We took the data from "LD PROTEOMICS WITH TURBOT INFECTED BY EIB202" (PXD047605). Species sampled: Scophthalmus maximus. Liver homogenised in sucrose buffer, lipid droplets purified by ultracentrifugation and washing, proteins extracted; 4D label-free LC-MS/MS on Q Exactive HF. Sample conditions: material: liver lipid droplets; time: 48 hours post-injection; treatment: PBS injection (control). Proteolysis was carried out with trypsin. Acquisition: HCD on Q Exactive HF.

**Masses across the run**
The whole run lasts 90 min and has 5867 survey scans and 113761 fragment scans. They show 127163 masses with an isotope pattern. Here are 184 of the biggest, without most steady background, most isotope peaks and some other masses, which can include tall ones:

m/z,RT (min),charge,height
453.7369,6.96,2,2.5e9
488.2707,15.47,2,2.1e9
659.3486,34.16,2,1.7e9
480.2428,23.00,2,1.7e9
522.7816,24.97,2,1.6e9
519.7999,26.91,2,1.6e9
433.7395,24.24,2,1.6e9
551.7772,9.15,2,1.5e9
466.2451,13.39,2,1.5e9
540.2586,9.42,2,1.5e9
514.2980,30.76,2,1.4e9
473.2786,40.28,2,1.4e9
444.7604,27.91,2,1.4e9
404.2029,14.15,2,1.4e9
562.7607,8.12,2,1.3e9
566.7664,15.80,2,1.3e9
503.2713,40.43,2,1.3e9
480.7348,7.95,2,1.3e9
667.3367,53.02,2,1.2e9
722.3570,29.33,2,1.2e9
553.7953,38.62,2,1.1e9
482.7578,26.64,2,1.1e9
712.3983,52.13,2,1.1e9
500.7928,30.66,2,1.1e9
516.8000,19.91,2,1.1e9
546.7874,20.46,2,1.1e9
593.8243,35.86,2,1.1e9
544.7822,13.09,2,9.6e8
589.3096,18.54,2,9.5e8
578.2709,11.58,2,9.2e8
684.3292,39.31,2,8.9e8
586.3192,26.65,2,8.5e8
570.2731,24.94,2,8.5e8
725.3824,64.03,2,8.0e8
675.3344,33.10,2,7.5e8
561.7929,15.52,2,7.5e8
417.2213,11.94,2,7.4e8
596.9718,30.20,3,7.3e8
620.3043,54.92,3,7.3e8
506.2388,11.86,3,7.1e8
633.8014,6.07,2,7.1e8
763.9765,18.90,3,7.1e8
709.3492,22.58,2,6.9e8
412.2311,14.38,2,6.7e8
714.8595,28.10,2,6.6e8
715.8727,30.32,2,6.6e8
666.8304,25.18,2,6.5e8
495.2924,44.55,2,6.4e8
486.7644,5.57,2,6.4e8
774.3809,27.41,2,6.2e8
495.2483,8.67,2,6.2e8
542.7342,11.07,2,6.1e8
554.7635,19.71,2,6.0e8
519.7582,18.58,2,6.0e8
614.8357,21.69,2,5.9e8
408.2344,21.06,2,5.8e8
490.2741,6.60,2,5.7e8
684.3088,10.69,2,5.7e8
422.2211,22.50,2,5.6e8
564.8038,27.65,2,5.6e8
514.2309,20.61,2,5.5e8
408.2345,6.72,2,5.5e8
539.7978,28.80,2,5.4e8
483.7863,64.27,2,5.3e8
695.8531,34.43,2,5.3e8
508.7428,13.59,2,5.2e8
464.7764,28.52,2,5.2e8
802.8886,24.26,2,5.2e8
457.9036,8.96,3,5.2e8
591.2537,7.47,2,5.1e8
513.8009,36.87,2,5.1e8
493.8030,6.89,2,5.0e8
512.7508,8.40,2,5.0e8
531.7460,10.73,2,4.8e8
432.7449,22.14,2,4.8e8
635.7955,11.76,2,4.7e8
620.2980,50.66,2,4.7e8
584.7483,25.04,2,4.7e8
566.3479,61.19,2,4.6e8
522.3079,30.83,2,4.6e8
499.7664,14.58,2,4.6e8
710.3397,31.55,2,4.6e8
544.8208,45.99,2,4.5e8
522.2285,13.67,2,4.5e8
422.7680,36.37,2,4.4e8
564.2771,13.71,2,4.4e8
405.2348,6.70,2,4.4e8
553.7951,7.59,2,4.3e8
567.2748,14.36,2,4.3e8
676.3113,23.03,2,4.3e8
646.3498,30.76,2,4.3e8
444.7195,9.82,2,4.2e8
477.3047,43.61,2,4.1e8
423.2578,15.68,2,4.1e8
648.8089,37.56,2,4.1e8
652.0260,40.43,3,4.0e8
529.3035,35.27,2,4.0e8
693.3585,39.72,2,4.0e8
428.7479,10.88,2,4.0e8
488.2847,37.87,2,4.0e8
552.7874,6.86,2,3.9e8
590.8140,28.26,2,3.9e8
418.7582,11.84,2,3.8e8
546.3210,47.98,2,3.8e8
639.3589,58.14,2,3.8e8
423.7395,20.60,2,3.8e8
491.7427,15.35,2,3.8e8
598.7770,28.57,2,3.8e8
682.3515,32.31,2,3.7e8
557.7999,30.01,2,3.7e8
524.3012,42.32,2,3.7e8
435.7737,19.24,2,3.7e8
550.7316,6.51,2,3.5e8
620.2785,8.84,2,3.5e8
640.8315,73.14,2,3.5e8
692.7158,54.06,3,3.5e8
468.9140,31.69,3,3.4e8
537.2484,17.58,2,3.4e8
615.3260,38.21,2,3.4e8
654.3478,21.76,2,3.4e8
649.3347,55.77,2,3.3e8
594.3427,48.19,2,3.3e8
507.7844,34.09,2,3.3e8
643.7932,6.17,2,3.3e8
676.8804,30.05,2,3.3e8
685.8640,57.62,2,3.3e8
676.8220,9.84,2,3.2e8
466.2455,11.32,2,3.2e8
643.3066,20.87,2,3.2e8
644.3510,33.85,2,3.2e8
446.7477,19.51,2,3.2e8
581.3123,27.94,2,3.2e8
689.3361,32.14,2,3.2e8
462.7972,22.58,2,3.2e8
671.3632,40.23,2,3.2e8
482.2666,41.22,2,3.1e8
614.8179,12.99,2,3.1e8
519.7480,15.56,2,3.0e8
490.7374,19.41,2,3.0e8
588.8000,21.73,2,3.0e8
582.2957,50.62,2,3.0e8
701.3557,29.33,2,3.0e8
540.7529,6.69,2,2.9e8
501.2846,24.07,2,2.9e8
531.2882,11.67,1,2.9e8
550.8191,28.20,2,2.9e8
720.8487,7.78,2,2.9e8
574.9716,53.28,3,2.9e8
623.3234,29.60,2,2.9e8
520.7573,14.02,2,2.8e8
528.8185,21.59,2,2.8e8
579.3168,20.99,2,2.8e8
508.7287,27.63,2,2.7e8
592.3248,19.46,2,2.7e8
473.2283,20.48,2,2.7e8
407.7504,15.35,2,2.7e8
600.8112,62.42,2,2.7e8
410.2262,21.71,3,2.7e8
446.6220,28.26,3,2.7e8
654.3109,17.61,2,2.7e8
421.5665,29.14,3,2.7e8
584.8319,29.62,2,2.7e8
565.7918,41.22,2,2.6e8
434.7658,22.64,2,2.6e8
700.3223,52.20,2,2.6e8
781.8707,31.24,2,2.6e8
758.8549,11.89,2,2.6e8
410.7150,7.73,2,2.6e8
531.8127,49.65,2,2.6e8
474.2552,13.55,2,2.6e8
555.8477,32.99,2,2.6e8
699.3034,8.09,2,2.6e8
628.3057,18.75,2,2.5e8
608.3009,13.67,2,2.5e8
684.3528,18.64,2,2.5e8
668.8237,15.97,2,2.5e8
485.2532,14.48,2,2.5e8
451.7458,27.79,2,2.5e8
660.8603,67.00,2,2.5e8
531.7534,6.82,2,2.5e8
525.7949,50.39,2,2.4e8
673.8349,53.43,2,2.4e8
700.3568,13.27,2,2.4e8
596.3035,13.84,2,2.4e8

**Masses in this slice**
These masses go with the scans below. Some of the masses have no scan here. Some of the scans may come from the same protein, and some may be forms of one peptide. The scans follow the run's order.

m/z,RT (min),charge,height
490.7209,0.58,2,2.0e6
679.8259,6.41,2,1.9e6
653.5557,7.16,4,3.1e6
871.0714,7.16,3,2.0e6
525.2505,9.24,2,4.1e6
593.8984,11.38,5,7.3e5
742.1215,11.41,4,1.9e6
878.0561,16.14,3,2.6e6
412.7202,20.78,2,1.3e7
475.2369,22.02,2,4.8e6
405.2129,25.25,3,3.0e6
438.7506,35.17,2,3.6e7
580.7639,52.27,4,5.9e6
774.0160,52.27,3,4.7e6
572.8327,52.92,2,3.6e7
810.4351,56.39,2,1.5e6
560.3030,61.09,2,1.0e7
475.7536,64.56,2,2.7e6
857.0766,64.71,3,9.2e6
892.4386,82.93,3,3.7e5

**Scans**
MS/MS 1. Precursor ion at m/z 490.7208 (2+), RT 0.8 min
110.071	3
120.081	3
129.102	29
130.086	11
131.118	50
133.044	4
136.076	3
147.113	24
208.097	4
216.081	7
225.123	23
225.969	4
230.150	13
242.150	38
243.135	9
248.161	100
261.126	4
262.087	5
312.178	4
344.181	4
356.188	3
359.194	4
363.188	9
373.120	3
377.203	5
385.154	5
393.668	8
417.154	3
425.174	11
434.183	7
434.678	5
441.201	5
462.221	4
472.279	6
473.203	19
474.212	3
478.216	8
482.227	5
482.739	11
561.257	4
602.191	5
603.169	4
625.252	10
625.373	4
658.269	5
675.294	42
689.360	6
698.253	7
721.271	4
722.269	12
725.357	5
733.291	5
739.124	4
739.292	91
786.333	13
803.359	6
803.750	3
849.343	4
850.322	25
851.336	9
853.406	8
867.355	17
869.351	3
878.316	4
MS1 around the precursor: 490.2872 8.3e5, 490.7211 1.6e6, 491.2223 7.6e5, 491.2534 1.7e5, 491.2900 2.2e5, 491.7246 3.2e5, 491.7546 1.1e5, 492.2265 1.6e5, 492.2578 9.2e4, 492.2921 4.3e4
Possible sequences: {"LQNM[Oxidation]DDTK": "99%"}
From: Putative nuclear GTPase SLIP-GC-like (LOC118288793, A0A2U9CWQ2)
Peak assignments: 147.113 is y1; 248.161 is y2; 363.188 is y3; 478.216 is y4; 625.252 is y5; 739.292 is y6; 867.355 is y7; 434.183 is y7++; 242.150 is b2; 356.188 is b3; 733.291 is b6; 129.102 is y1-H2O; 130.086 is y1-NH3; 230.150 is y2-H2O; 561.257 is y5-CH4SO; 675.294 is y6-CH4SO; 722.269 is y6-NH3; 803.359 is y7-CH4SO; 849.343 is y7-H2O; 850.322 is y7-NH3; 425.174 is y7-H2O++; 225.123 is b2-NH3; 262.087 is internal-NM[Oxidation]

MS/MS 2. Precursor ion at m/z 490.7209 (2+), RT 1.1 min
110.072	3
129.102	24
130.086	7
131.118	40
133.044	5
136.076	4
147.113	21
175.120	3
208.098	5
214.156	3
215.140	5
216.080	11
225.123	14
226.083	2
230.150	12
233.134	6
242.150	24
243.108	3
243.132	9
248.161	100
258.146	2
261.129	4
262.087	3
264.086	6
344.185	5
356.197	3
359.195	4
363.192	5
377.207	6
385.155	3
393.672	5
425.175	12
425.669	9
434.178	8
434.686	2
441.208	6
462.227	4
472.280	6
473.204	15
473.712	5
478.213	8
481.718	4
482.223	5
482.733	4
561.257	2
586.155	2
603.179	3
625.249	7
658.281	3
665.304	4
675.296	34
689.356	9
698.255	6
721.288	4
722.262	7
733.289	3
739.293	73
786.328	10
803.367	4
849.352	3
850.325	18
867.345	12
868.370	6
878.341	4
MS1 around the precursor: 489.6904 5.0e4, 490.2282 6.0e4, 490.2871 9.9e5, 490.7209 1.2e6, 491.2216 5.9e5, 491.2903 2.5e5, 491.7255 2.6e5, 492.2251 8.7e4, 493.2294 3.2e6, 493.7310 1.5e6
The same precursor as scan 1 and at about the same time. The peaks in common include scan 1's y1, y2, y3, y4, y5, y6, y7 and y7++.
Possible sequences: {"LQNM[Oxidation]DDTK": "99%"}
From: Putative nuclear GTPase SLIP-GC-like (LOC118288793, A0A2U9CWQ2)
Peak assignments: 147.113 is y1; 248.161 is y2; 363.192 is y3; 478.213 is y4; 625.249 is y5; 739.293 is y6; 867.345 is y7; 434.178 is y7++; 242.150 is b2; 356.197 is b3; 733.289 is b6; 129.102 is y1-H2O; 130.086 is y1-NH3; 230.150 is y2-H2O; 675.296 is y6-CH4SO; 721.288 is y6-H2O; 722.262 is y6-NH3; 849.352 is y7-H2O; 850.325 is y7-NH3; 425.175 is y7-H2O++; 425.669 is y7-NH3++; 225.123 is b2-NH3; 214.156 is a2; 481.718 is parent-H2O++; 243.108 is internal-QN; 262.087 is internal-NM[Oxidation]

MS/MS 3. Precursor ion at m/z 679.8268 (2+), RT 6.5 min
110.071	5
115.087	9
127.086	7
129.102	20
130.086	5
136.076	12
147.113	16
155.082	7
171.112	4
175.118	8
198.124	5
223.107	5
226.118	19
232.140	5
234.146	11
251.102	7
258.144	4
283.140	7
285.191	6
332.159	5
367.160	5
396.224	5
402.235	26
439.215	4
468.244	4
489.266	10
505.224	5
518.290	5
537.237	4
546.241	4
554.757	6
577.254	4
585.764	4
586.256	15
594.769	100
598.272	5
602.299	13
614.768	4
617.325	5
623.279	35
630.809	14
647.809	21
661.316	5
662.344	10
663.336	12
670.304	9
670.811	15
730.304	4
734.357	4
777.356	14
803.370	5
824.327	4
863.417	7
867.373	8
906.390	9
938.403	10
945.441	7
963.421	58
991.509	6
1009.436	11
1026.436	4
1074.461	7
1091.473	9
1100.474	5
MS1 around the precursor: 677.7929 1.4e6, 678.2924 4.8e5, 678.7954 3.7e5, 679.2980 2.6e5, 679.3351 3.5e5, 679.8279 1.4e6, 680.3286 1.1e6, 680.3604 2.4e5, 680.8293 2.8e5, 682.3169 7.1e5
Possible sequences: {"LGPQGEC[Carbamidomethyl]QSPASK": "90%"}
From: Putative nuclear GTPase SLIP-GC-like (LOC118288793, A0A2U9CWQ2)
Peak assignments: 147.113 is y1; 234.146 is y2; 402.235 is y4; 489.266 is y5; 617.325 is y6; 777.356 is y7; 906.390 is y8; 963.421 is y9; 1091.473 is y10; 546.241 is y10++; 594.769 is y11++; 623.279 is y12++; 171.112 is b2; 396.224 is b4; 129.102 is y1-H2O; 130.086 is y1-NH3; 537.237 is y10-H2O++; 585.764 is y11-H2O++; 586.256 is y11-NH3++; 614.768 is y12-NH3++; 670.811 is parent-H2O++; 127.086 is internal-GP-CO; 155.082 is internal-GP; 198.124 is internal-PQ-CO; 226.118 is internal-PQ; 283.140 is internal-GPQ
Likely interfering peptide: YSVAAHM[Oxidation]DGTYK/2 at m/z 679.81, with 251.102 is b2; 468.244 is y4; 730.304 is y6; 938.403 is y8; 1009.436 is y9

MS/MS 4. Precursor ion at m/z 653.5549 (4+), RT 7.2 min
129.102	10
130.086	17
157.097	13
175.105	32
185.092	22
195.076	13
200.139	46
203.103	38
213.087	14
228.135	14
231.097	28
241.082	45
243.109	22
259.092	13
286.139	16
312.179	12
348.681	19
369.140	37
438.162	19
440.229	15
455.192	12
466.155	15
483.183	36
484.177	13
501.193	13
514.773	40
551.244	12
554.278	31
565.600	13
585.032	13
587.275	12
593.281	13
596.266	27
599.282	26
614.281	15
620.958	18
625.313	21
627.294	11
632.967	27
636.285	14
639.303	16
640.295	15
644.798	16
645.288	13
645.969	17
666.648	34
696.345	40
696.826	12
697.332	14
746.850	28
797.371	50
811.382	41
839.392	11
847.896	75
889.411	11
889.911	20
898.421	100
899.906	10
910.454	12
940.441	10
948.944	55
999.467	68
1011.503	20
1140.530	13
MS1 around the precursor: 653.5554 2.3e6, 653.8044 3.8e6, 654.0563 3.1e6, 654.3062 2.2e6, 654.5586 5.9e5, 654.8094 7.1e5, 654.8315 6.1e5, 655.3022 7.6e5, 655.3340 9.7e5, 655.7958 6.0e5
Possible sequences: {"EEQNITTTTTTNHETVDAANQHR": "99%"}
From: Putative nuclear GTPase SLIP-GC-like (LOC118288793, A0A2U9CWQ2)
Peak assignments: 312.179 is y2; 554.278 is y4; 625.313 is y5; 348.681 is y6++; 811.382 is y7; 910.454 is y8; 1011.503 is y9; 1140.530 is y10; 639.303 is y11++; 746.850 is y13++; 797.371 is y14++; 847.896 is y15++; 565.600 is y15+++; 898.421 is y16++; 599.282 is y16+++; 948.944 is y17++; 632.967 is y17+++; 999.467 is y18++; 666.648 is y18+++; 259.092 is b2; 501.193 is b4; 614.281 is b5; 839.392 is y15-NH3++; 889.411 is y16-H2O++; 889.911 is y16-NH3++; 940.441 is y17-NH3++; 241.082 is b2-H2O; 369.140 is b3-H2O; 483.183 is b4-H2O; 596.266 is b5-H2O; 231.097 is a2; 185.092 is internal-TT-H2O; 200.139 is internal-NI-CO; 203.103 is internal-TT; 228.135 is internal-NI; 243.109 is internal-QN; 286.139 is internal-VDA

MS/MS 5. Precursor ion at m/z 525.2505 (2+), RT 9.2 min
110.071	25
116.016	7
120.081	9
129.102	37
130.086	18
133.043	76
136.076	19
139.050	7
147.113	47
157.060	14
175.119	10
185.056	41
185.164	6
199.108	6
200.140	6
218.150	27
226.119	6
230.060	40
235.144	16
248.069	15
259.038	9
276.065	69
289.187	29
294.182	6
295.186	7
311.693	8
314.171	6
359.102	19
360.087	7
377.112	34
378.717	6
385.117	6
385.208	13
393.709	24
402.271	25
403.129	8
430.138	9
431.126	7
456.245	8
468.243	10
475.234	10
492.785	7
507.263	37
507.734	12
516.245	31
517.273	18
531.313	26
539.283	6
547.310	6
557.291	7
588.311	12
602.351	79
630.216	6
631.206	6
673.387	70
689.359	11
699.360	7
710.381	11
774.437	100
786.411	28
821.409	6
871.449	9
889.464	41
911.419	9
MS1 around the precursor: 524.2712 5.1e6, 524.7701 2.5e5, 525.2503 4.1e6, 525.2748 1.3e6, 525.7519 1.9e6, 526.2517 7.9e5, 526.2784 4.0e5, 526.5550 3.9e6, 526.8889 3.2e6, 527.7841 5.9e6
Possible sequences: {"C[Carbamidomethyl]DTAAELAAK": "99%"}
From: Putative nuclear GTPase SLIP-GC-like (LOC118288793, A0A2U9CWQ2)
Peak assignments: 147.113 is y1; 218.150 is y2; 289.187 is y3; 402.271 is y4; 531.313 is y5; 602.351 is y6; 673.387 is y7; 774.437 is y8; 889.464 is y9; 276.065 is b2; 377.112 is b3; 129.102 is y1-H2O; 130.086 is y1-NH3; 200.140 is y2-H2O; 378.717 is y8-H2O++; 871.449 is y9-H2O; 359.102 is b3-H2O; 430.138 is b4-H2O; 630.216 is b6-H2O; 133.043 is a1; 248.069 is a2; 516.245 is parent-H2O++; 314.171 is internal-AEL; 385.208 is internal-AAEL

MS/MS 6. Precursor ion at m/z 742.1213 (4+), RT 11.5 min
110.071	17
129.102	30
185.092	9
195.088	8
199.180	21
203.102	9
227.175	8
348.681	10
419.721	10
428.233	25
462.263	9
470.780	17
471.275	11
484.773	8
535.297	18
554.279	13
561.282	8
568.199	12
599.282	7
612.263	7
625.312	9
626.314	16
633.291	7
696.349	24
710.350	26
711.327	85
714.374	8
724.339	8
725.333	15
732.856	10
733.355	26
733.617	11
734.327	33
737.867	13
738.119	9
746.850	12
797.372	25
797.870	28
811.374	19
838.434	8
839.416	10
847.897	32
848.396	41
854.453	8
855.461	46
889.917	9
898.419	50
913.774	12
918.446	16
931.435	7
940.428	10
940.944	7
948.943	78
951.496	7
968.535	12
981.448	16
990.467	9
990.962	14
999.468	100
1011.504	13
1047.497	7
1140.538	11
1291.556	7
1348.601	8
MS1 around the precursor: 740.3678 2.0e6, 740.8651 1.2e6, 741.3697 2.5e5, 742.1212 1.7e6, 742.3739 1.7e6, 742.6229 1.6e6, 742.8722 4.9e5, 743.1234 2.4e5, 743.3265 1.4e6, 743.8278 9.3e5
Relative to scan 4, this peptide measures about 354.27 Da heavier. Shared peaks include scan 4's y10, y13++, y14++, y15++, y16++, y16+++, y17++ and y18++. Shifted by that mass: scan 4's b4 to 855.461 (b7 here), b5 to 968.535 (b8 here).
Possible sequences: {"LLKEEQNITTTTTTNHETVDAANQHR": "99%"}
From: Putative nuclear GTPase SLIP-GC-like (LOC118288793, A0A2U9CWQ2)
Peak assignments: 554.279 is y4; 625.312 is y5; 696.349 is y6; 348.681 is y6++; 811.374 is y7; 1011.504 is y9; 1140.538 is y10; 746.850 is y13++; 797.372 is y14++; 847.897 is y15++; 898.419 is y16++; 599.282 is y16+++; 948.943 is y17++; 999.468 is y18++; 913.774 is y24+++; 227.175 is b2; 855.461 is b7; 428.233 is b7++; 968.535 is b8; 484.773 is b8++; 535.297 is b9++; 889.917 is y16-NH3++; 940.428 is y17-NH3++; 990.467 is y18-H2O++; 990.962 is y18-NH3++; 1047.497 is y19-NH3++; 838.434 is b7-NH3; 419.721 is b7-NH3++; 199.180 is a2; 737.867 is parent-NH3++++; 185.092 is internal-TT-H2O; 203.102 is internal-TT; 110.071 is immonium H; 738.119 is parent-NH3++++ iso1; 797.870 is y14++ iso1; 848.396 is y15++ iso1

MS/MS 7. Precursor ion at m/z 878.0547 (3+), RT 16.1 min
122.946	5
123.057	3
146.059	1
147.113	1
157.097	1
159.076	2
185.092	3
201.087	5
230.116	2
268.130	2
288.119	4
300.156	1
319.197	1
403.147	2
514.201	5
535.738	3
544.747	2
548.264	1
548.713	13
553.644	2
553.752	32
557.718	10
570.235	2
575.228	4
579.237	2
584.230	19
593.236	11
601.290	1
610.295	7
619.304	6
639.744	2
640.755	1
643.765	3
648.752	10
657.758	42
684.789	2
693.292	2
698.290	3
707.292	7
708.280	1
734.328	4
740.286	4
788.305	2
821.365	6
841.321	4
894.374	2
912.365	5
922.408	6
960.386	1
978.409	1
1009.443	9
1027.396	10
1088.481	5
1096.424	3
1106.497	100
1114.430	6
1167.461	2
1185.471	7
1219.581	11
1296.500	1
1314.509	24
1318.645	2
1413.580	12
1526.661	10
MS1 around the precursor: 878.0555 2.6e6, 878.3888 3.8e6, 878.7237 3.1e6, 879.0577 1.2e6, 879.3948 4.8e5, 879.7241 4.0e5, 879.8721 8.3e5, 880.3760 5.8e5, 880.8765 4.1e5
Possible sequences: {"TQEHDETADSAEVLPSTSDANDTAK": "99%"}
From: Putative nuclear GTPase SLIP-GC-like (LOC118288793, A0A2U9CWQ2)
Peak assignments: 147.113 is y1; 319.197 is y3; 548.264 is y5; 619.304 is y6; 734.328 is y7; 821.365 is y8; 922.408 is y9; 1009.443 is y10; 1106.497 is y11; 553.752 is y11++; 1219.581 is y12; 610.295 is y12++; 1318.645 is y13; 230.116 is b2; 740.286 is b6; 912.365 is b8; 1027.396 is b9; 514.201 is b9++; 1114.430 is b10; 557.718 is b10++; 1185.471 is b11; 593.236 is b11++; 1314.509 is b12; 657.758 is b12++; 1413.580 is b13; 707.292 is b13++; 1526.661 is b14; 601.290 is y6-H2O; 1088.481 is y11-H2O; 544.747 is y11-H2O++; 1096.424 is b10-H2O; 548.713 is b10-H2O++; 1167.461 is b11-H2O; 584.230 is b11-H2O++; 1296.500 is b12-H2O; 648.752 is b12-H2O++; 698.290 is b13-H2O++; 157.097 is internal-PS-CO; 159.076 is internal-SA; 185.092 is internal-PS; 201.087 is internal-AE; 288.119 is internal-TAD; 300.156 is internal-AEV; 403.147 is internal-DSAE

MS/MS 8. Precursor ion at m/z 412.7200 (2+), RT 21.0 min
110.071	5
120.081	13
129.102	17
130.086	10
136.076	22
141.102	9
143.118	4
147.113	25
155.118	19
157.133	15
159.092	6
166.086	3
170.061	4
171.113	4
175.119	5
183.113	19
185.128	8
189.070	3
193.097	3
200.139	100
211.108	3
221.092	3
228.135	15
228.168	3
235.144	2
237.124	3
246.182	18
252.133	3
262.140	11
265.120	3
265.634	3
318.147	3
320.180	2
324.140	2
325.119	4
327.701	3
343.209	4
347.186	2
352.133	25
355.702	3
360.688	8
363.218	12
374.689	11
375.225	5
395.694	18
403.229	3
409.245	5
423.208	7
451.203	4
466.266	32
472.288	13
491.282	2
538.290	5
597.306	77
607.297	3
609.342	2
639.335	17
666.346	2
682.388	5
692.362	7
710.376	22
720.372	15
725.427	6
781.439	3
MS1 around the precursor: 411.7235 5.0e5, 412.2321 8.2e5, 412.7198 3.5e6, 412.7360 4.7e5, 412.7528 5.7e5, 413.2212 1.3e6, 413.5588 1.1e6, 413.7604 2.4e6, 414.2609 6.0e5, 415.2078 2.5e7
Possible sequences: {"NIMGYVK": "98%"}
From: Putative nuclear GTPase SLIP-GC-like (LOC118288793, A0A2U9CWQ2)
Peak assignments: 147.113 is y1; 246.182 is y2; 409.245 is y3; 466.266 is y4; 597.306 is y5; 355.702 is y6++; 228.135 is b2; 129.102 is y1-H2O; 130.086 is y1-NH3; 347.186 is y6-NH3++; 211.108 is b2-NH3; 200.139 is a2; 189.070 is internal-MG; 193.097 is internal-GY-CO; 221.092 is internal-GY; 352.133 is internal-MGY; 451.203 is internal-MGYV; 136.076 is immonium Y

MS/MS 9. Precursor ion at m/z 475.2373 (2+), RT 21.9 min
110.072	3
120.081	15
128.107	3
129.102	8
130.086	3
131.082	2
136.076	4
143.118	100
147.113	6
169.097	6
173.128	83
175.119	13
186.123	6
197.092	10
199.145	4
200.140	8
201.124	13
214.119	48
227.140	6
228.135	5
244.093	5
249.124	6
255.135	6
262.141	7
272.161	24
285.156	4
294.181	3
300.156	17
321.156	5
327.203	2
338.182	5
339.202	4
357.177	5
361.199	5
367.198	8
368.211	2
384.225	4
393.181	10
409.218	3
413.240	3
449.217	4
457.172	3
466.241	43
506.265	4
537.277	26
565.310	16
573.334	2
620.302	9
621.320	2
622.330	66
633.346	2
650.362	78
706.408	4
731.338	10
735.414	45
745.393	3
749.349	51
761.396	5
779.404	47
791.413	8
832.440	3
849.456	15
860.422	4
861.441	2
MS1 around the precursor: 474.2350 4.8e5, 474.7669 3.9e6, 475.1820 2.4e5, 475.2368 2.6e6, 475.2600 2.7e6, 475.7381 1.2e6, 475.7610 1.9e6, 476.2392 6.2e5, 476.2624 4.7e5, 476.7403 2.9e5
Possible sequences: {"SIENLMDK": "99%"}
From: Putative nuclear GTPase SLIP-GC-like (LOC118288793, A0A2U9CWQ2)
Peak assignments: 147.113 is y1; 262.141 is y2; 393.181 is y3; 506.265 is y4; 620.302 is y5; 749.349 is y6; 201.124 is b2; 129.102 is y1-H2O; 130.086 is y1-NH3; 731.338 is y6-H2O; 173.128 is a2; 357.177 is internal-IEN
Likely interfering peptide: VNLGVGAYR/2 at m/z 474.77, with 175.119 is y1; 214.119 is b2; 327.203 is b3; 338.182 is y2; 384.225 is b4; 409.218 is y3; 466.241 is y4; 565.310 is y5; 622.330 is y6; 735.414 is y7; 849.456 is y8

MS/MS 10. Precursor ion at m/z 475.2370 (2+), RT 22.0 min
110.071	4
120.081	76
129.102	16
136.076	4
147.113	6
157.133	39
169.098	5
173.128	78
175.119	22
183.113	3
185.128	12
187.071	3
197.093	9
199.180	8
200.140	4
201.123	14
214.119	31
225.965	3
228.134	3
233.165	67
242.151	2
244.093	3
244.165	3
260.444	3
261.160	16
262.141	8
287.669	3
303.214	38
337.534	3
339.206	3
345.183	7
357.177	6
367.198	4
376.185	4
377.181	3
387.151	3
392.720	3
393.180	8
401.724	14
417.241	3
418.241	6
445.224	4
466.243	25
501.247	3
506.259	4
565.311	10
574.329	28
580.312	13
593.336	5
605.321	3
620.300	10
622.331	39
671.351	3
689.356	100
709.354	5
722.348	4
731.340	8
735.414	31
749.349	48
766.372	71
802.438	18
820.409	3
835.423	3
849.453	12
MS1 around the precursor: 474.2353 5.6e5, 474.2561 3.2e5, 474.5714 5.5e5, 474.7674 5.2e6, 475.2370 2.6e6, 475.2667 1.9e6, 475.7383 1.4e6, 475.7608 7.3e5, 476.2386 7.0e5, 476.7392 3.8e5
The same precursor as scan 9 and at about the same time. Recurring here: scan 9's b2, y1, y2, y3, y4 and y6.
Possible sequences: {"SIENLMDK": "99%"}
From: Putative nuclear GTPase SLIP-GC-like (LOC118288793, A0A2U9CWQ2)
Peak assignments: 147.113 is y1; 262.141 is y2; 393.180 is y3; 506.259 is y4; 749.349 is y6; 201.123 is b2; 129.102 is y1-H2O; 731.340 is y6-H2O; 183.113 is b2-H2O; 173.128 is a2
Likely interfering peptide: VNLGVGAYR/2 at m/z 474.77, with 175.119 is y1; 214.119 is b2; 466.243 is y4; 565.311 is y5; 622.331 is y6; 735.414 is y7; 849.453 is y8

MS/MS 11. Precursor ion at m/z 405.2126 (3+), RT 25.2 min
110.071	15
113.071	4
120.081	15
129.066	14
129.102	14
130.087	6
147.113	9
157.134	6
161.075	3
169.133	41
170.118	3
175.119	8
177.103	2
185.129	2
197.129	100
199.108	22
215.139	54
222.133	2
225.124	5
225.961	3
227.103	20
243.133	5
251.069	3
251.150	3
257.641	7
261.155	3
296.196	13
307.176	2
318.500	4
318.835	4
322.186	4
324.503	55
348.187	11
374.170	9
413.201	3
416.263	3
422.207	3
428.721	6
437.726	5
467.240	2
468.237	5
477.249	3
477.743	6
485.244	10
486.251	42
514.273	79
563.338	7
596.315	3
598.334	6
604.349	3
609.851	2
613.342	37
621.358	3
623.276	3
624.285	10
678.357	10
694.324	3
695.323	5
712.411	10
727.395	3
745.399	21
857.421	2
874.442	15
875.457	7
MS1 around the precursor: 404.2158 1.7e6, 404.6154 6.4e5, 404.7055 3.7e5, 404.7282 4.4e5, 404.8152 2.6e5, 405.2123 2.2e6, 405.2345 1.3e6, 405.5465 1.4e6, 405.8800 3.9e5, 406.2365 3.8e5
Possible sequences: {"EIPEFLHSNK": "99%"}
From: Putative nuclear GTPase SLIP-GC-like (LOC118288793, A0A2U9CWQ2)
Peak assignments: 147.113 is y1; 261.155 is y2; 348.187 is y3; 485.244 is y4; 598.334 is y5; 745.399 is y6; 874.442 is y7; 437.726 is y7++; 486.251 is y8++; 324.503 is y8+++; 243.133 is b2; 129.102 is y1-H2O; 130.087 is y1-NH3; 467.240 is y4-H2O; 727.395 is y6-H2O; 857.421 is y7-NH3; 428.721 is y7-H2O++; 477.743 is y8-NH3++; 225.124 is b2-H2O; 468.237 is b8-H2O++; 215.139 is a2; 374.170 is internal-PEF; 110.071 is immonium H; 120.081 is immonium F

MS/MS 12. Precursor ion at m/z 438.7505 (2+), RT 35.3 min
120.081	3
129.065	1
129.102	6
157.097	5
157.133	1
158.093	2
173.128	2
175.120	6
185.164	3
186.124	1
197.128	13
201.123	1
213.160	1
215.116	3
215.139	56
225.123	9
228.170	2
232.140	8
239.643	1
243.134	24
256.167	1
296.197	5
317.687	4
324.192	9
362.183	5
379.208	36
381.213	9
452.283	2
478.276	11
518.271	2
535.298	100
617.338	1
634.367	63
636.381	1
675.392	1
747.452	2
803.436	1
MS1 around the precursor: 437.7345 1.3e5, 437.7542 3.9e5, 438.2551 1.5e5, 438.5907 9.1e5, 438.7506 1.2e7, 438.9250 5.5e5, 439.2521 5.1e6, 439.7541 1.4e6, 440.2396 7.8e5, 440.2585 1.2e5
Possible sequences: {"ELVGVFGR": "99%"}
From: Putative nuclear GTPase SLIP-GC-like (LOC118288793, A0A2U9CWQ2)
Peak assignments: 175.120 is y1; 232.140 is y2; 379.208 is y3; 478.276 is y4; 239.643 is y4++; 535.298 is y5; 634.367 is y6; 317.687 is y6++; 747.452 is y7; 243.134 is b2; 158.093 is y1-NH3; 215.116 is y2-NH3; 362.183 is y3-NH3; 518.271 is y5-NH3; 617.338 is y6-NH3; 225.123 is b2-H2O; 324.192 is b3-H2O; 381.213 is b4-H2O; 215.139 is a2; 129.102 is internal-VG-CO; 157.097 is internal-VG; 185.164 is internal-LV-CO; 213.160 is internal-LV; 256.167 is internal-VGV; 120.081 is immonium F

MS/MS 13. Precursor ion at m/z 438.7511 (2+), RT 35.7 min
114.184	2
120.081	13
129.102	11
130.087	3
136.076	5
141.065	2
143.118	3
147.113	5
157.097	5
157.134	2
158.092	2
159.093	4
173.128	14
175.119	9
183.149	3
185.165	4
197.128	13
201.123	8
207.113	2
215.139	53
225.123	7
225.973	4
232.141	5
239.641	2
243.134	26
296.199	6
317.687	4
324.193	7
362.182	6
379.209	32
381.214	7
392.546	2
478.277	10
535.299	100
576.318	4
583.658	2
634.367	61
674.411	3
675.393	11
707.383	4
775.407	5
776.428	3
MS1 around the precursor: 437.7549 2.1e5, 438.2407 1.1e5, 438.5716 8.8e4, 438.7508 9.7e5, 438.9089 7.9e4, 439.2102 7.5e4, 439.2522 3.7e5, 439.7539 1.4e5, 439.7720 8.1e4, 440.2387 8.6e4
Same precursor as scan 12 and at about the same time. Shared peaks include that scan's y1, y2, y3, y4, y4++, y5, y6 and y6++.
Possible sequences: {"ELVGVFGR": "99%"}
From: Putative nuclear GTPase SLIP-GC-like (LOC118288793, A0A2U9CWQ2)
Peak assignments: 175.119 is y1; 232.141 is y2; 379.209 is y3; 478.277 is y4; 239.641 is y4++; 535.299 is y5; 634.367 is y6; 317.687 is y6++; 243.134 is b2; 158.092 is y1-NH3; 362.182 is y3-NH3; 225.123 is b2-H2O; 324.193 is b3-H2O; 381.214 is b4-H2O; 215.139 is a2; 129.102 is internal-VG-CO; 157.097 is internal-VG; 120.081 is immonium F

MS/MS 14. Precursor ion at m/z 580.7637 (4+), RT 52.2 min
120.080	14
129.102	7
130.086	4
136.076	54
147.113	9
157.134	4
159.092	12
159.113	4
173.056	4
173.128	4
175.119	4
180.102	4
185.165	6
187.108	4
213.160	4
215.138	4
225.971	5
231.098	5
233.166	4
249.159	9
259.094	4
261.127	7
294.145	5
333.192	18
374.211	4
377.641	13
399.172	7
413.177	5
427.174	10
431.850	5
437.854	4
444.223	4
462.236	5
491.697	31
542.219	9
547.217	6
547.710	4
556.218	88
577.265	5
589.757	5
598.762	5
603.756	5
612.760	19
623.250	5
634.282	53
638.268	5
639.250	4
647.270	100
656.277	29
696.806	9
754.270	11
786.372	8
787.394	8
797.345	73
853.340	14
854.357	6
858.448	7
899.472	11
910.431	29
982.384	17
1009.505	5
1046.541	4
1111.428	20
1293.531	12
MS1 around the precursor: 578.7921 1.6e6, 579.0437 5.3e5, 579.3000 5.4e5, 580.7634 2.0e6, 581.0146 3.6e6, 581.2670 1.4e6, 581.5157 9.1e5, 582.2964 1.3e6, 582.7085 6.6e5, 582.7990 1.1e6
Possible sequences: {"DRHDDDVEELSVLYGDEWK": "99%"}
From: Putative nuclear GTPase SLIP-GC-like (LOC118288793, A0A2U9CWQ2)
Peak assignments: 147.113 is y1; 333.192 is y2; 462.236 is y3; 577.265 is y4; 634.282 is y5; 797.345 is y6; 910.431 is y7; 1009.505 is y8; 639.250 is b5; 754.270 is b6; 377.641 is b6++; 853.340 is b7; 427.174 is b7++; 982.384 is b8; 491.697 is b8++; 1111.428 is b9; 556.218 is b9++; 612.760 is b10++; 656.277 is b11++; 437.854 is b11+++; 129.102 is y1-H2O; 130.086 is y1-NH3; 444.223 is y3-H2O; 547.217 is b9-H2O++; 547.710 is b9-NH3++; 603.756 is b10-H2O++; 1293.531 is b11-H2O; 647.270 is b11-H2O++; 696.806 is b12-H2O++; 159.113 is internal-SV-CO; 173.056 is internal-GD; 185.165 is internal-VL-CO; 187.108 is internal-SV; 213.160 is internal-VL; 231.098 is internal-EE-CO; 259.094 is internal-EE; 136.076 is immonium Y; 159.092 is immonium W

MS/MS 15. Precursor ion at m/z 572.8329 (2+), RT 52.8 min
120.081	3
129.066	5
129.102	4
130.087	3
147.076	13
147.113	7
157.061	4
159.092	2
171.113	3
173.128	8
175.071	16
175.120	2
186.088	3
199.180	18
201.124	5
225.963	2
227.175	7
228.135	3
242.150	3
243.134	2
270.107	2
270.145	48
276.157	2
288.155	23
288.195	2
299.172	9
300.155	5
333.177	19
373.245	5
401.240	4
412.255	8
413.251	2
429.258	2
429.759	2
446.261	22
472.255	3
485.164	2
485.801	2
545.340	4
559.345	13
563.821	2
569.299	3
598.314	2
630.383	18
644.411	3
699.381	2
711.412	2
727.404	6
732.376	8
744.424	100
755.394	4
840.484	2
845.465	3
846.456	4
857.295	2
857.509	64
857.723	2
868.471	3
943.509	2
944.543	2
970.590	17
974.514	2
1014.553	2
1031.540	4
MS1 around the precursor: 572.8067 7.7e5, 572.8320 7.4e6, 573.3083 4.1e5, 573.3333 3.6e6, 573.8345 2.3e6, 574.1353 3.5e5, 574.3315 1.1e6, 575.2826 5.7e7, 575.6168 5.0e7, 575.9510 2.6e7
Possible sequences: {"SSLINAIIGEK": "99%"}
From: Putative nuclear GTPase SLIP-GC-like (LOC118288793, A0A2U9CWQ2)
Peak assignments: 147.113 is y1; 276.157 is y2; 333.177 is y3; 446.261 is y4; 559.345 is y5; 630.383 is y6; 744.424 is y7; 857.509 is y8; 429.258 is y8++; 970.590 is y9; 485.801 is y9++; 175.071 is b2; 288.155 is b3; 401.240 is b4; 129.102 is y1-H2O; 130.087 is y1-NH3; 727.404 is y7-NH3; 840.484 is y8-NH3; 157.061 is b2-H2O; 270.145 is b3-H2O; 147.076 is a2; 373.245 is a4; 563.821 is parent-H2O++; 171.113 is internal-IG; 173.128 is internal-SL-CO; 186.088 is internal-NA; 199.180 is internal-LI-CO; 201.124 is internal-SL; 227.175 is internal-LI; 228.135 is internal-IN; 299.172 is internal-INA; 300.155 is internal-IGE; 412.255 is internal-LINA; 429.759 is y8++ iso1

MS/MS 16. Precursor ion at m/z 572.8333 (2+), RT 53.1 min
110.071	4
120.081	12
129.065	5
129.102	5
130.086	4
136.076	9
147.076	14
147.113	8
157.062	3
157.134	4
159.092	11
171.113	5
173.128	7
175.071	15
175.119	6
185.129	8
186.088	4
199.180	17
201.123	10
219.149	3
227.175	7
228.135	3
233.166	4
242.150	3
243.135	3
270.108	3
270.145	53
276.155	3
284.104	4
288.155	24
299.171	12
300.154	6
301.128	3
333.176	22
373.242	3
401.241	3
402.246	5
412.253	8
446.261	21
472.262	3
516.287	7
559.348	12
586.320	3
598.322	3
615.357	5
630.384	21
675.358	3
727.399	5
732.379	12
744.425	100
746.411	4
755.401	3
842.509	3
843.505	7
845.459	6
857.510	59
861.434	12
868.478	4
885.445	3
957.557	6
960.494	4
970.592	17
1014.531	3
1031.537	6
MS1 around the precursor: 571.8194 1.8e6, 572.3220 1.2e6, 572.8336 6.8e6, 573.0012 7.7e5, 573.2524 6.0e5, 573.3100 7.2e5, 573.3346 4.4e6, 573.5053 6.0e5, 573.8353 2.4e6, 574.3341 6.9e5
Same precursor as scan 15 and at about the same time. Recurring here: that scan's y2, y3, y4, y5, y6, y7, y8 and y9.
Possible sequences: {"SSLINAIIGEK": "99%"}
From: Putative nuclear GTPase SLIP-GC-like (LOC118288793, A0A2U9CWQ2)
Peak assignments: 147.113 is y1; 276.155 is y2; 333.176 is y3; 446.261 is y4; 559.348 is y5; 630.384 is y6; 744.425 is y7; 857.510 is y8; 970.592 is y9; 175.071 is b2; 288.155 is b3; 401.241 is b4; 586.320 is b6; 129.102 is y1-H2O; 130.086 is y1-NH3; 727.399 is y7-NH3; 157.062 is b2-H2O; 270.145 is b3-H2O; 147.076 is a2; 373.242 is a4; 157.134 is internal-AI-CO; 171.113 is internal-IG; 173.128 is internal-SL-CO; 185.129 is internal-AI; 186.088 is internal-NA; 199.180 is internal-LI-CO; 201.123 is internal-SL; 227.175 is internal-LI; 228.135 is internal-IN; 299.171 is internal-INA; 300.154 is internal-IGE; 412.253 is internal-LINA

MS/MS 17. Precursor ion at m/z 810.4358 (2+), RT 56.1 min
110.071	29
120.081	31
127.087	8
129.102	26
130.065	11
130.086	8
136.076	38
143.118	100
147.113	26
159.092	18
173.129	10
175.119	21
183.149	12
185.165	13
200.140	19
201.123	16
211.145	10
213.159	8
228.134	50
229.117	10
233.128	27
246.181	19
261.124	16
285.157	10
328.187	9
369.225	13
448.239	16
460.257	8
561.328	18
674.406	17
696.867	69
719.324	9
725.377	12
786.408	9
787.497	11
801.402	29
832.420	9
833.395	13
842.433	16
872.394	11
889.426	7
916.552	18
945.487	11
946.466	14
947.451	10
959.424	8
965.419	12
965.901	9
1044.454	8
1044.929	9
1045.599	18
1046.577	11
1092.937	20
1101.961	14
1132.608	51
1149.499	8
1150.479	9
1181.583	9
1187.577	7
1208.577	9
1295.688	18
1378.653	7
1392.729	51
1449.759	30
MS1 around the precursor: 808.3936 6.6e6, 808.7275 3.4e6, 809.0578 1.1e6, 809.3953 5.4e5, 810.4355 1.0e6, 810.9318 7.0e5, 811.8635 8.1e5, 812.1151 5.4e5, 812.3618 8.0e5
Possible sequences: {"[Carbamidomethyl]-LGPYSEEIILSDVK": "85%", "another sequence or form": "15%"}
From: Putative nuclear GTPase SLIP-GC-like (LOC118288793, A0A2U9CWQ2)
Peak assignments: 147.113 is y1; 246.181 is y2; 448.239 is y4; 561.328 is y5; 674.406 is y6; 787.497 is y7; 916.552 is y8; 1132.608 is y10; 1295.688 is y11; 1392.729 is y12; 696.867 is y12++; 1449.759 is y13; 725.377 is y13++; 228.134 is b2; 946.466 is b8; 129.102 is y1-H2O; 130.086 is y1-NH3; 143.118 is a1; 200.140 is a2; 173.129 is internal-LS-CO; 201.123 is internal-LS; 233.128 is internal-PY-CO; 261.124 is internal-PY; 719.324 is internal-PYSEEI; 136.076 is immonium Y

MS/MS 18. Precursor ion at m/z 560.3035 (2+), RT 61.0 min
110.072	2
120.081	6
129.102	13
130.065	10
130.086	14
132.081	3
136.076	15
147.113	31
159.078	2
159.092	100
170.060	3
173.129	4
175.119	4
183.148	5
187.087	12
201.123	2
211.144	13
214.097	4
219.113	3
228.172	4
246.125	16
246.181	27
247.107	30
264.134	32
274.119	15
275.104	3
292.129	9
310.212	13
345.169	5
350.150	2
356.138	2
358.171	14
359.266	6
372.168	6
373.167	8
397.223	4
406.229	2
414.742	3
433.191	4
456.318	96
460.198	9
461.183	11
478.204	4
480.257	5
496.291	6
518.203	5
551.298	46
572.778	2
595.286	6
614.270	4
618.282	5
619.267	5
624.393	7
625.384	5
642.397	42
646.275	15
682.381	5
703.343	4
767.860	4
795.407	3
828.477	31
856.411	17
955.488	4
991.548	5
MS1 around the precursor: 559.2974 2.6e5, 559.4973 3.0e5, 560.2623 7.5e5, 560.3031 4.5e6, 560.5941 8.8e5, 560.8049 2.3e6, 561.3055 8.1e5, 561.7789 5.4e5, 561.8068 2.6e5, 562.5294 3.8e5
Possible sequences: {"QYWWPLVK": "99%"}
From: Putative nuclear GTPase SLIP-GC-like (LOC118288793, A0A2U9CWQ2)
Peak assignments: 147.113 is y1; 246.181 is y2; 359.266 is y3; 456.318 is y4; 642.397 is y5; 828.477 is y6; 414.742 is y6++; 991.548 is y7; 292.129 is b2; 478.204 is b3; 129.102 is y1-H2O; 130.086 is y1-NH3; 228.172 is y2-H2O; 406.229 is y6-NH3++; 274.119 is b2-H2O; 275.104 is b2-NH3; 460.198 is b3-H2O; 461.183 is b3-NH3; 646.275 is b4-H2O; 856.411 is b6-H2O; 955.488 is b7-H2O; 264.134 is a2; 551.298 is parent-H2O++; 183.148 is internal-PL-CO; 211.144 is internal-PL; 310.212 is internal-PLV; 345.169 is internal-WW-CO; 350.150 is internal-YW; 373.167 is internal-WW; 397.223 is internal-WPL; 496.291 is internal-WPLV; 136.076 is immonium Y; 159.092 is immonium W

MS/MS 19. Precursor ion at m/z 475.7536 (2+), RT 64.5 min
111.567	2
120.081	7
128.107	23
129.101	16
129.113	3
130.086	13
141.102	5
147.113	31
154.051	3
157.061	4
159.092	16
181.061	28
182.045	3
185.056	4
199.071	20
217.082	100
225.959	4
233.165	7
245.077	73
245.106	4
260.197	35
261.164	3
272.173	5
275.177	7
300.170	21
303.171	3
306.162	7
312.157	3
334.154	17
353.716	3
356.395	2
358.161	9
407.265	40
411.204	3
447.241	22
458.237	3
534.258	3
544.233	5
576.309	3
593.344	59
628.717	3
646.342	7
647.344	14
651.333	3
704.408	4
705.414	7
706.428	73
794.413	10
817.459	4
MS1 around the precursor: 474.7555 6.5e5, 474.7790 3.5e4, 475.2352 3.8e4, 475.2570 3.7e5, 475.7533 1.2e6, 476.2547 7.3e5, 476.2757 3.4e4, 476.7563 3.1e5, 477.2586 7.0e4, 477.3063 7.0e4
Possible sequences: {"DELWFLK": "99%"}
From: Putative nuclear GTPase SLIP-GC-like (LOC118288793, A0A2U9CWQ2)
Peak assignments: 147.113 is y1; 260.197 is y2; 407.265 is y3; 593.344 is y4; 706.428 is y5; 353.716 is y5++; 245.077 is b2; 358.161 is b3; 129.101 is y1-H2O; 130.086 is y1-NH3; 817.459 is y6-H2O; 217.082 is a2; 272.173 is internal-LW-CO; 300.170 is internal-LW; 306.162 is internal-WF-CO; 334.154 is internal-WF; 447.241 is internal-LWF; 120.081 is immonium F; 159.092 is immonium W

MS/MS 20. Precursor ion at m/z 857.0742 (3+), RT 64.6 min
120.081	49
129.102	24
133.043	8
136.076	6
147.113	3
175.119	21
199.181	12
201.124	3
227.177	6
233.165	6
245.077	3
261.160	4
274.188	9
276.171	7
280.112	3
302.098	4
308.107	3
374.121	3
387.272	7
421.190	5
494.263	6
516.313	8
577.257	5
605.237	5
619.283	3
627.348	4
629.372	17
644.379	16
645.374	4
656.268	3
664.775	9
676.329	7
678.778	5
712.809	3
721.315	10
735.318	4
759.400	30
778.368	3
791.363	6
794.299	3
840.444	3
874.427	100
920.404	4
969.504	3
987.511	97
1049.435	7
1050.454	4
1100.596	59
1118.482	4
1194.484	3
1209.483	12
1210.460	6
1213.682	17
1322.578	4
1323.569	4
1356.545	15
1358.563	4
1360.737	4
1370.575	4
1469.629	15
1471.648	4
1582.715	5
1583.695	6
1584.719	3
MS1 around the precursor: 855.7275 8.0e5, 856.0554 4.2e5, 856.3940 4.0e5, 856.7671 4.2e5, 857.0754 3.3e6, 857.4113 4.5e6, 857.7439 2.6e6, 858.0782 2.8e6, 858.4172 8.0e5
Possible sequences: {"FKDGEVDEEC[Carbamidomethyl]FLLLDDQELVR": "98%"}
From: Putative nuclear GTPase SLIP-GC-like (LOC118288793, A0A2U9CWQ2)
Peak assignments: 175.119 is y1; 274.188 is y2; 387.272 is y3; 516.313 is y4; 644.379 is y5; 759.400 is y6; 874.427 is y7; 987.511 is y8; 494.263 is y8++; 1100.596 is y9; 1213.682 is y10; 1360.737 is y11; 276.171 is b2; 577.257 is b5; 676.329 is b6; 791.363 is b7; 920.404 is b8; 1049.435 is b9; 1209.483 is b10; 605.237 is b10++; 1356.545 is b11; 678.778 is b11++; 1469.629 is b12; 735.318 is b12++; 1582.715 is b13; 627.348 is y5-NH3; 969.504 is y8-H2O; 199.181 is internal-LL-CO; 227.177 is internal-LL; 233.165 is internal-FL-CO; 245.077 is internal-DE; 261.160 is internal-FL; 280.112 is internal-C[Carbamidomethyl]F-CO; 302.098 is internal-DGE; 308.107 is internal-C[Carbamidomethyl]F; 374.121 is internal-DEE; 421.190 is internal-C[Carbamidomethyl]FL; 120.081 is immonium F; 133.043 is immonium C(cam)

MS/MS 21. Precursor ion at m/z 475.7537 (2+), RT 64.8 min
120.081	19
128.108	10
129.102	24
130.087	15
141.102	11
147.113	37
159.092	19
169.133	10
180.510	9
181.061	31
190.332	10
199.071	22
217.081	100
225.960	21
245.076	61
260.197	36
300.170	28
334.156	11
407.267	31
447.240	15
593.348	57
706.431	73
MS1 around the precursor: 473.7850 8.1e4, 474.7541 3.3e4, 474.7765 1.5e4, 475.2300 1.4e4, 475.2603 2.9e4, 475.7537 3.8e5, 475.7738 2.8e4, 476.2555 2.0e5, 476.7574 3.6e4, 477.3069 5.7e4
Same precursor as scan 19 and at about the same time. Recurring here: scan 19's b2, y1, y2, y3, y4 and y5.
Possible sequences: {"DELWFLK": "99%"}
From: Putative nuclear GTPase SLIP-GC-like (LOC118288793, A0A2U9CWQ2)
Peak assignments: 147.113 is y1; 260.197 is y2; 407.267 is y3; 593.348 is y4; 706.431 is y5; 245.076 is b2; 129.102 is y1-H2O; 130.087 is y1-NH3; 217.081 is a2; 300.170 is internal-LW; 334.156 is internal-WF; 447.240 is internal-LWF; 120.081 is immonium F; 159.092 is immonium W

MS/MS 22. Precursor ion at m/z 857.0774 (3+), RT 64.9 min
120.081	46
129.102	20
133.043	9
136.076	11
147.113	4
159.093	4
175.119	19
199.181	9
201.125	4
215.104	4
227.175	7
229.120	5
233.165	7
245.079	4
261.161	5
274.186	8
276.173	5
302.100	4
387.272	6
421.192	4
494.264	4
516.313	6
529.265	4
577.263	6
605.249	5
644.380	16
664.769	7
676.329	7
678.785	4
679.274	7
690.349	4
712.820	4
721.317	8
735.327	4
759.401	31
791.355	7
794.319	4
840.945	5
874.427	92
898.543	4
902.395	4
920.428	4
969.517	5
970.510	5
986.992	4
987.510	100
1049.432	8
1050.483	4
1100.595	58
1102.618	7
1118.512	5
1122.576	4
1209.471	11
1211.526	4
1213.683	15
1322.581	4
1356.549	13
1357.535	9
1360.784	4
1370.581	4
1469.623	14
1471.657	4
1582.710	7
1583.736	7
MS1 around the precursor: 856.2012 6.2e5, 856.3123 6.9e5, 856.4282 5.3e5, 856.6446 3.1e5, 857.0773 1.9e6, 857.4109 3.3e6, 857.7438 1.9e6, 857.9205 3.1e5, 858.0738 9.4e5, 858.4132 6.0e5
The same precursor as scan 20 and at about the same time. Recurring here: that scan's y4, y5, y6, y7, y8, y8++, y9 and y10.
Possible sequences: {"FKDGEVDEEC[Carbamidomethyl]FLLLDDQELVR": "99%"}
From: Putative nuclear GTPase SLIP-GC-like (LOC118288793, A0A2U9CWQ2)
Peak assignments: 175.119 is y1; 274.186 is y2; 387.272 is y3; 516.313 is y4; 644.380 is y5; 759.401 is y6; 874.427 is y7; 987.510 is y8; 494.264 is y8++; 1100.595 is y9; 1213.683 is y10; 276.173 is b2; 577.263 is b5; 676.329 is b6; 791.355 is b7; 1049.432 is b9; 1209.471 is b10; 605.249 is b10++; 1356.549 is b11; 678.785 is b11++; 1469.623 is b12; 735.327 is b12++; 1582.710 is b13; 902.395 is b8-H2O; 199.181 is internal-LL-CO; 201.125 is internal-EV-CO; 215.104 is internal-VD; 227.175 is internal-LL; 229.120 is internal-EV; 233.165 is internal-FL-CO; 245.079 is internal-DE; 261.161 is internal-FL; 302.100 is internal-DGE; 421.192 is internal-C[Carbamidomethyl]FL; 120.081 is immonium F; 133.043 is immonium C(cam)

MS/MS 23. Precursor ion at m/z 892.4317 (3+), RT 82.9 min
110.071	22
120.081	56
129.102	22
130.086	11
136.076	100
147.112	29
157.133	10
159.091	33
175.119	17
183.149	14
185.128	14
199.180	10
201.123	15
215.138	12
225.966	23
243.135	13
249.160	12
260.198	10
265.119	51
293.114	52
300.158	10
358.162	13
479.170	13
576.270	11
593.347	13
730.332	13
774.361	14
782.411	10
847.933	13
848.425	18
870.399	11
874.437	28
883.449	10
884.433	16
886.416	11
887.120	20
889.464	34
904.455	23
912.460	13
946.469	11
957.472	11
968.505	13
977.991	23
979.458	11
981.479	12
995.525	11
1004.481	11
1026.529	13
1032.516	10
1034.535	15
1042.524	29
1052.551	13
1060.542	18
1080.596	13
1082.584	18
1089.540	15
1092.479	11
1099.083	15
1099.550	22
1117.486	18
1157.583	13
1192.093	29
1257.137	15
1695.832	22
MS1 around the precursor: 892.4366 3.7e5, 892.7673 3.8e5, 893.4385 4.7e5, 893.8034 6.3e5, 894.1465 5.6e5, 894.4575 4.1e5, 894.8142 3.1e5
Against scan 21, the neutral mass is about 1724.78 Da heavier. Shared peaks include that scan's y1, y2 and y4.
Possible sequences: {"YEADIEFITAEEWKDELWFLK": "90%"}
From: Putative nuclear GTPase SLIP-GC-like (LOC118288793, A0A2U9CWQ2)
Peak assignments: 147.112 is y1; 260.198 is y2; 593.347 is y4; 847.933 is y13++; 904.455 is y14++; 977.991 is y15++; 1042.524 is y16++; 1099.083 is y17++; 1192.093 is y19++; 293.114 is b2; 479.170 is b4; 129.102 is y1-H2O; 130.086 is y1-NH3; 265.119 is a2; 886.416 is parent-H2O+++; 215.138 is internal-IT; 243.135 is internal-IE; 300.158 is internal-ADI; 358.162 is internal-DIE; 120.081 is immonium F; 136.076 is immonium Y; 159.091 is immonium W

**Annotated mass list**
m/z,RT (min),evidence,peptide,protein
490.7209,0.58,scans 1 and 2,LQNM[Oxidation]DDTK,Putative nuclear GTPase SLIP-GC-like (A0A2U9CWQ2)
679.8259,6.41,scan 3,LGPQGEC[Carbamidomethyl]QSPASK,Putative nuclear GTPase SLIP-GC-like (A0A2U9CWQ2)
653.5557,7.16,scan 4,EEQNITTTTTTNHETVDAANQHR,Putative nuclear GTPase SLIP-GC-like (A0A2U9CWQ2)
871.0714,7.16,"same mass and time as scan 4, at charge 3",EEQNITTTTTTNHETVDAANQHR,Putative nuclear GTPase SLIP-GC-like (A0A2U9CWQ2)
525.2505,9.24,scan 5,C[Carbamidomethyl]DTAAELAAK,Putative nuclear GTPase SLIP-GC-like (A0A2U9CWQ2)
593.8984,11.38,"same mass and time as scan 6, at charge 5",LLKEEQNITTTTTTNHETVDAANQHR,Putative nuclear GTPase SLIP-GC-like (A0A2U9CWQ2)
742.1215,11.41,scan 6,LLKEEQNITTTTTTNHETVDAANQHR,Putative nuclear GTPase SLIP-GC-like (A0A2U9CWQ2)
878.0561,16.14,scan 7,TQEHDETADSAEVLPSTSDANDTAK,Putative nuclear GTPase SLIP-GC-like (A0A2U9CWQ2)
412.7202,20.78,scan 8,NIMGYVK,Putative nuclear GTPase SLIP-GC-like (A0A2U9CWQ2)
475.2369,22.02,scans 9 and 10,SIENLMDK,Putative nuclear GTPase SLIP-GC-like (A0A2U9CWQ2)
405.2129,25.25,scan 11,EIPEFLHSNK,Putative nuclear GTPase SLIP-GC-like (A0A2U9CWQ2)
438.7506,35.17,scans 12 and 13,ELVGVFGR,Putative nuclear GTPase SLIP-GC-like (A0A2U9CWQ2)
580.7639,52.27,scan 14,DRHDDDVEELSVLYGDEWK,Putative nuclear GTPase SLIP-GC-like (A0A2U9CWQ2)
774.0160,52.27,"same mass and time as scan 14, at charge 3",DRHDDDVEELSVLYGDEWK,Putative nuclear GTPase SLIP-GC-like (A0A2U9CWQ2)
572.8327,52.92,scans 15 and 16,SSLINAIIGEK,Putative nuclear GTPase SLIP-GC-like (A0A2U9CWQ2)
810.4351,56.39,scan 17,[Carbamidomethyl]-LGPYSEEIILSDVK,Putative nuclear GTPase SLIP-GC-like (A0A2U9CWQ2)
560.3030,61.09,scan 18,QYWWPLVK,Putative nuclear GTPase SLIP-GC-like (A0A2U9CWQ2)
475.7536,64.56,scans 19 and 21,DELWFLK,Putative nuclear GTPase SLIP-GC-like (A0A2U9CWQ2)
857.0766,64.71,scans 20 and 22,FKDGEVDEEC[Carbamidomethyl]FLLLDDQELVR,Putative nuclear GTPase SLIP-GC-like (A0A2U9CWQ2)
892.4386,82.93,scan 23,YEADIEFITAEEWKDELWFLK,Putative nuclear GTPase SLIP-GC-like (A0A2U9CWQ2)

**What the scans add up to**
- Scans 1, 2, 3, 4, 5, 6, 7, 8, 9, 10, 11, 12, 13, 14, 15, 16, 17, 18, 19, 20, 21, 22 and 23: 17 peptides of Putative nuclear GTPase SLIP-GC-like (LOC118288793, A0A2U9CWQ2). These scans cover residues 21-41, 58-108, 111-123, 130-150, 153-160, 178-185, 191-201, 228-248, 255-273, 276-283, 288-297, 302-311 and 331-338 of its 819 residues.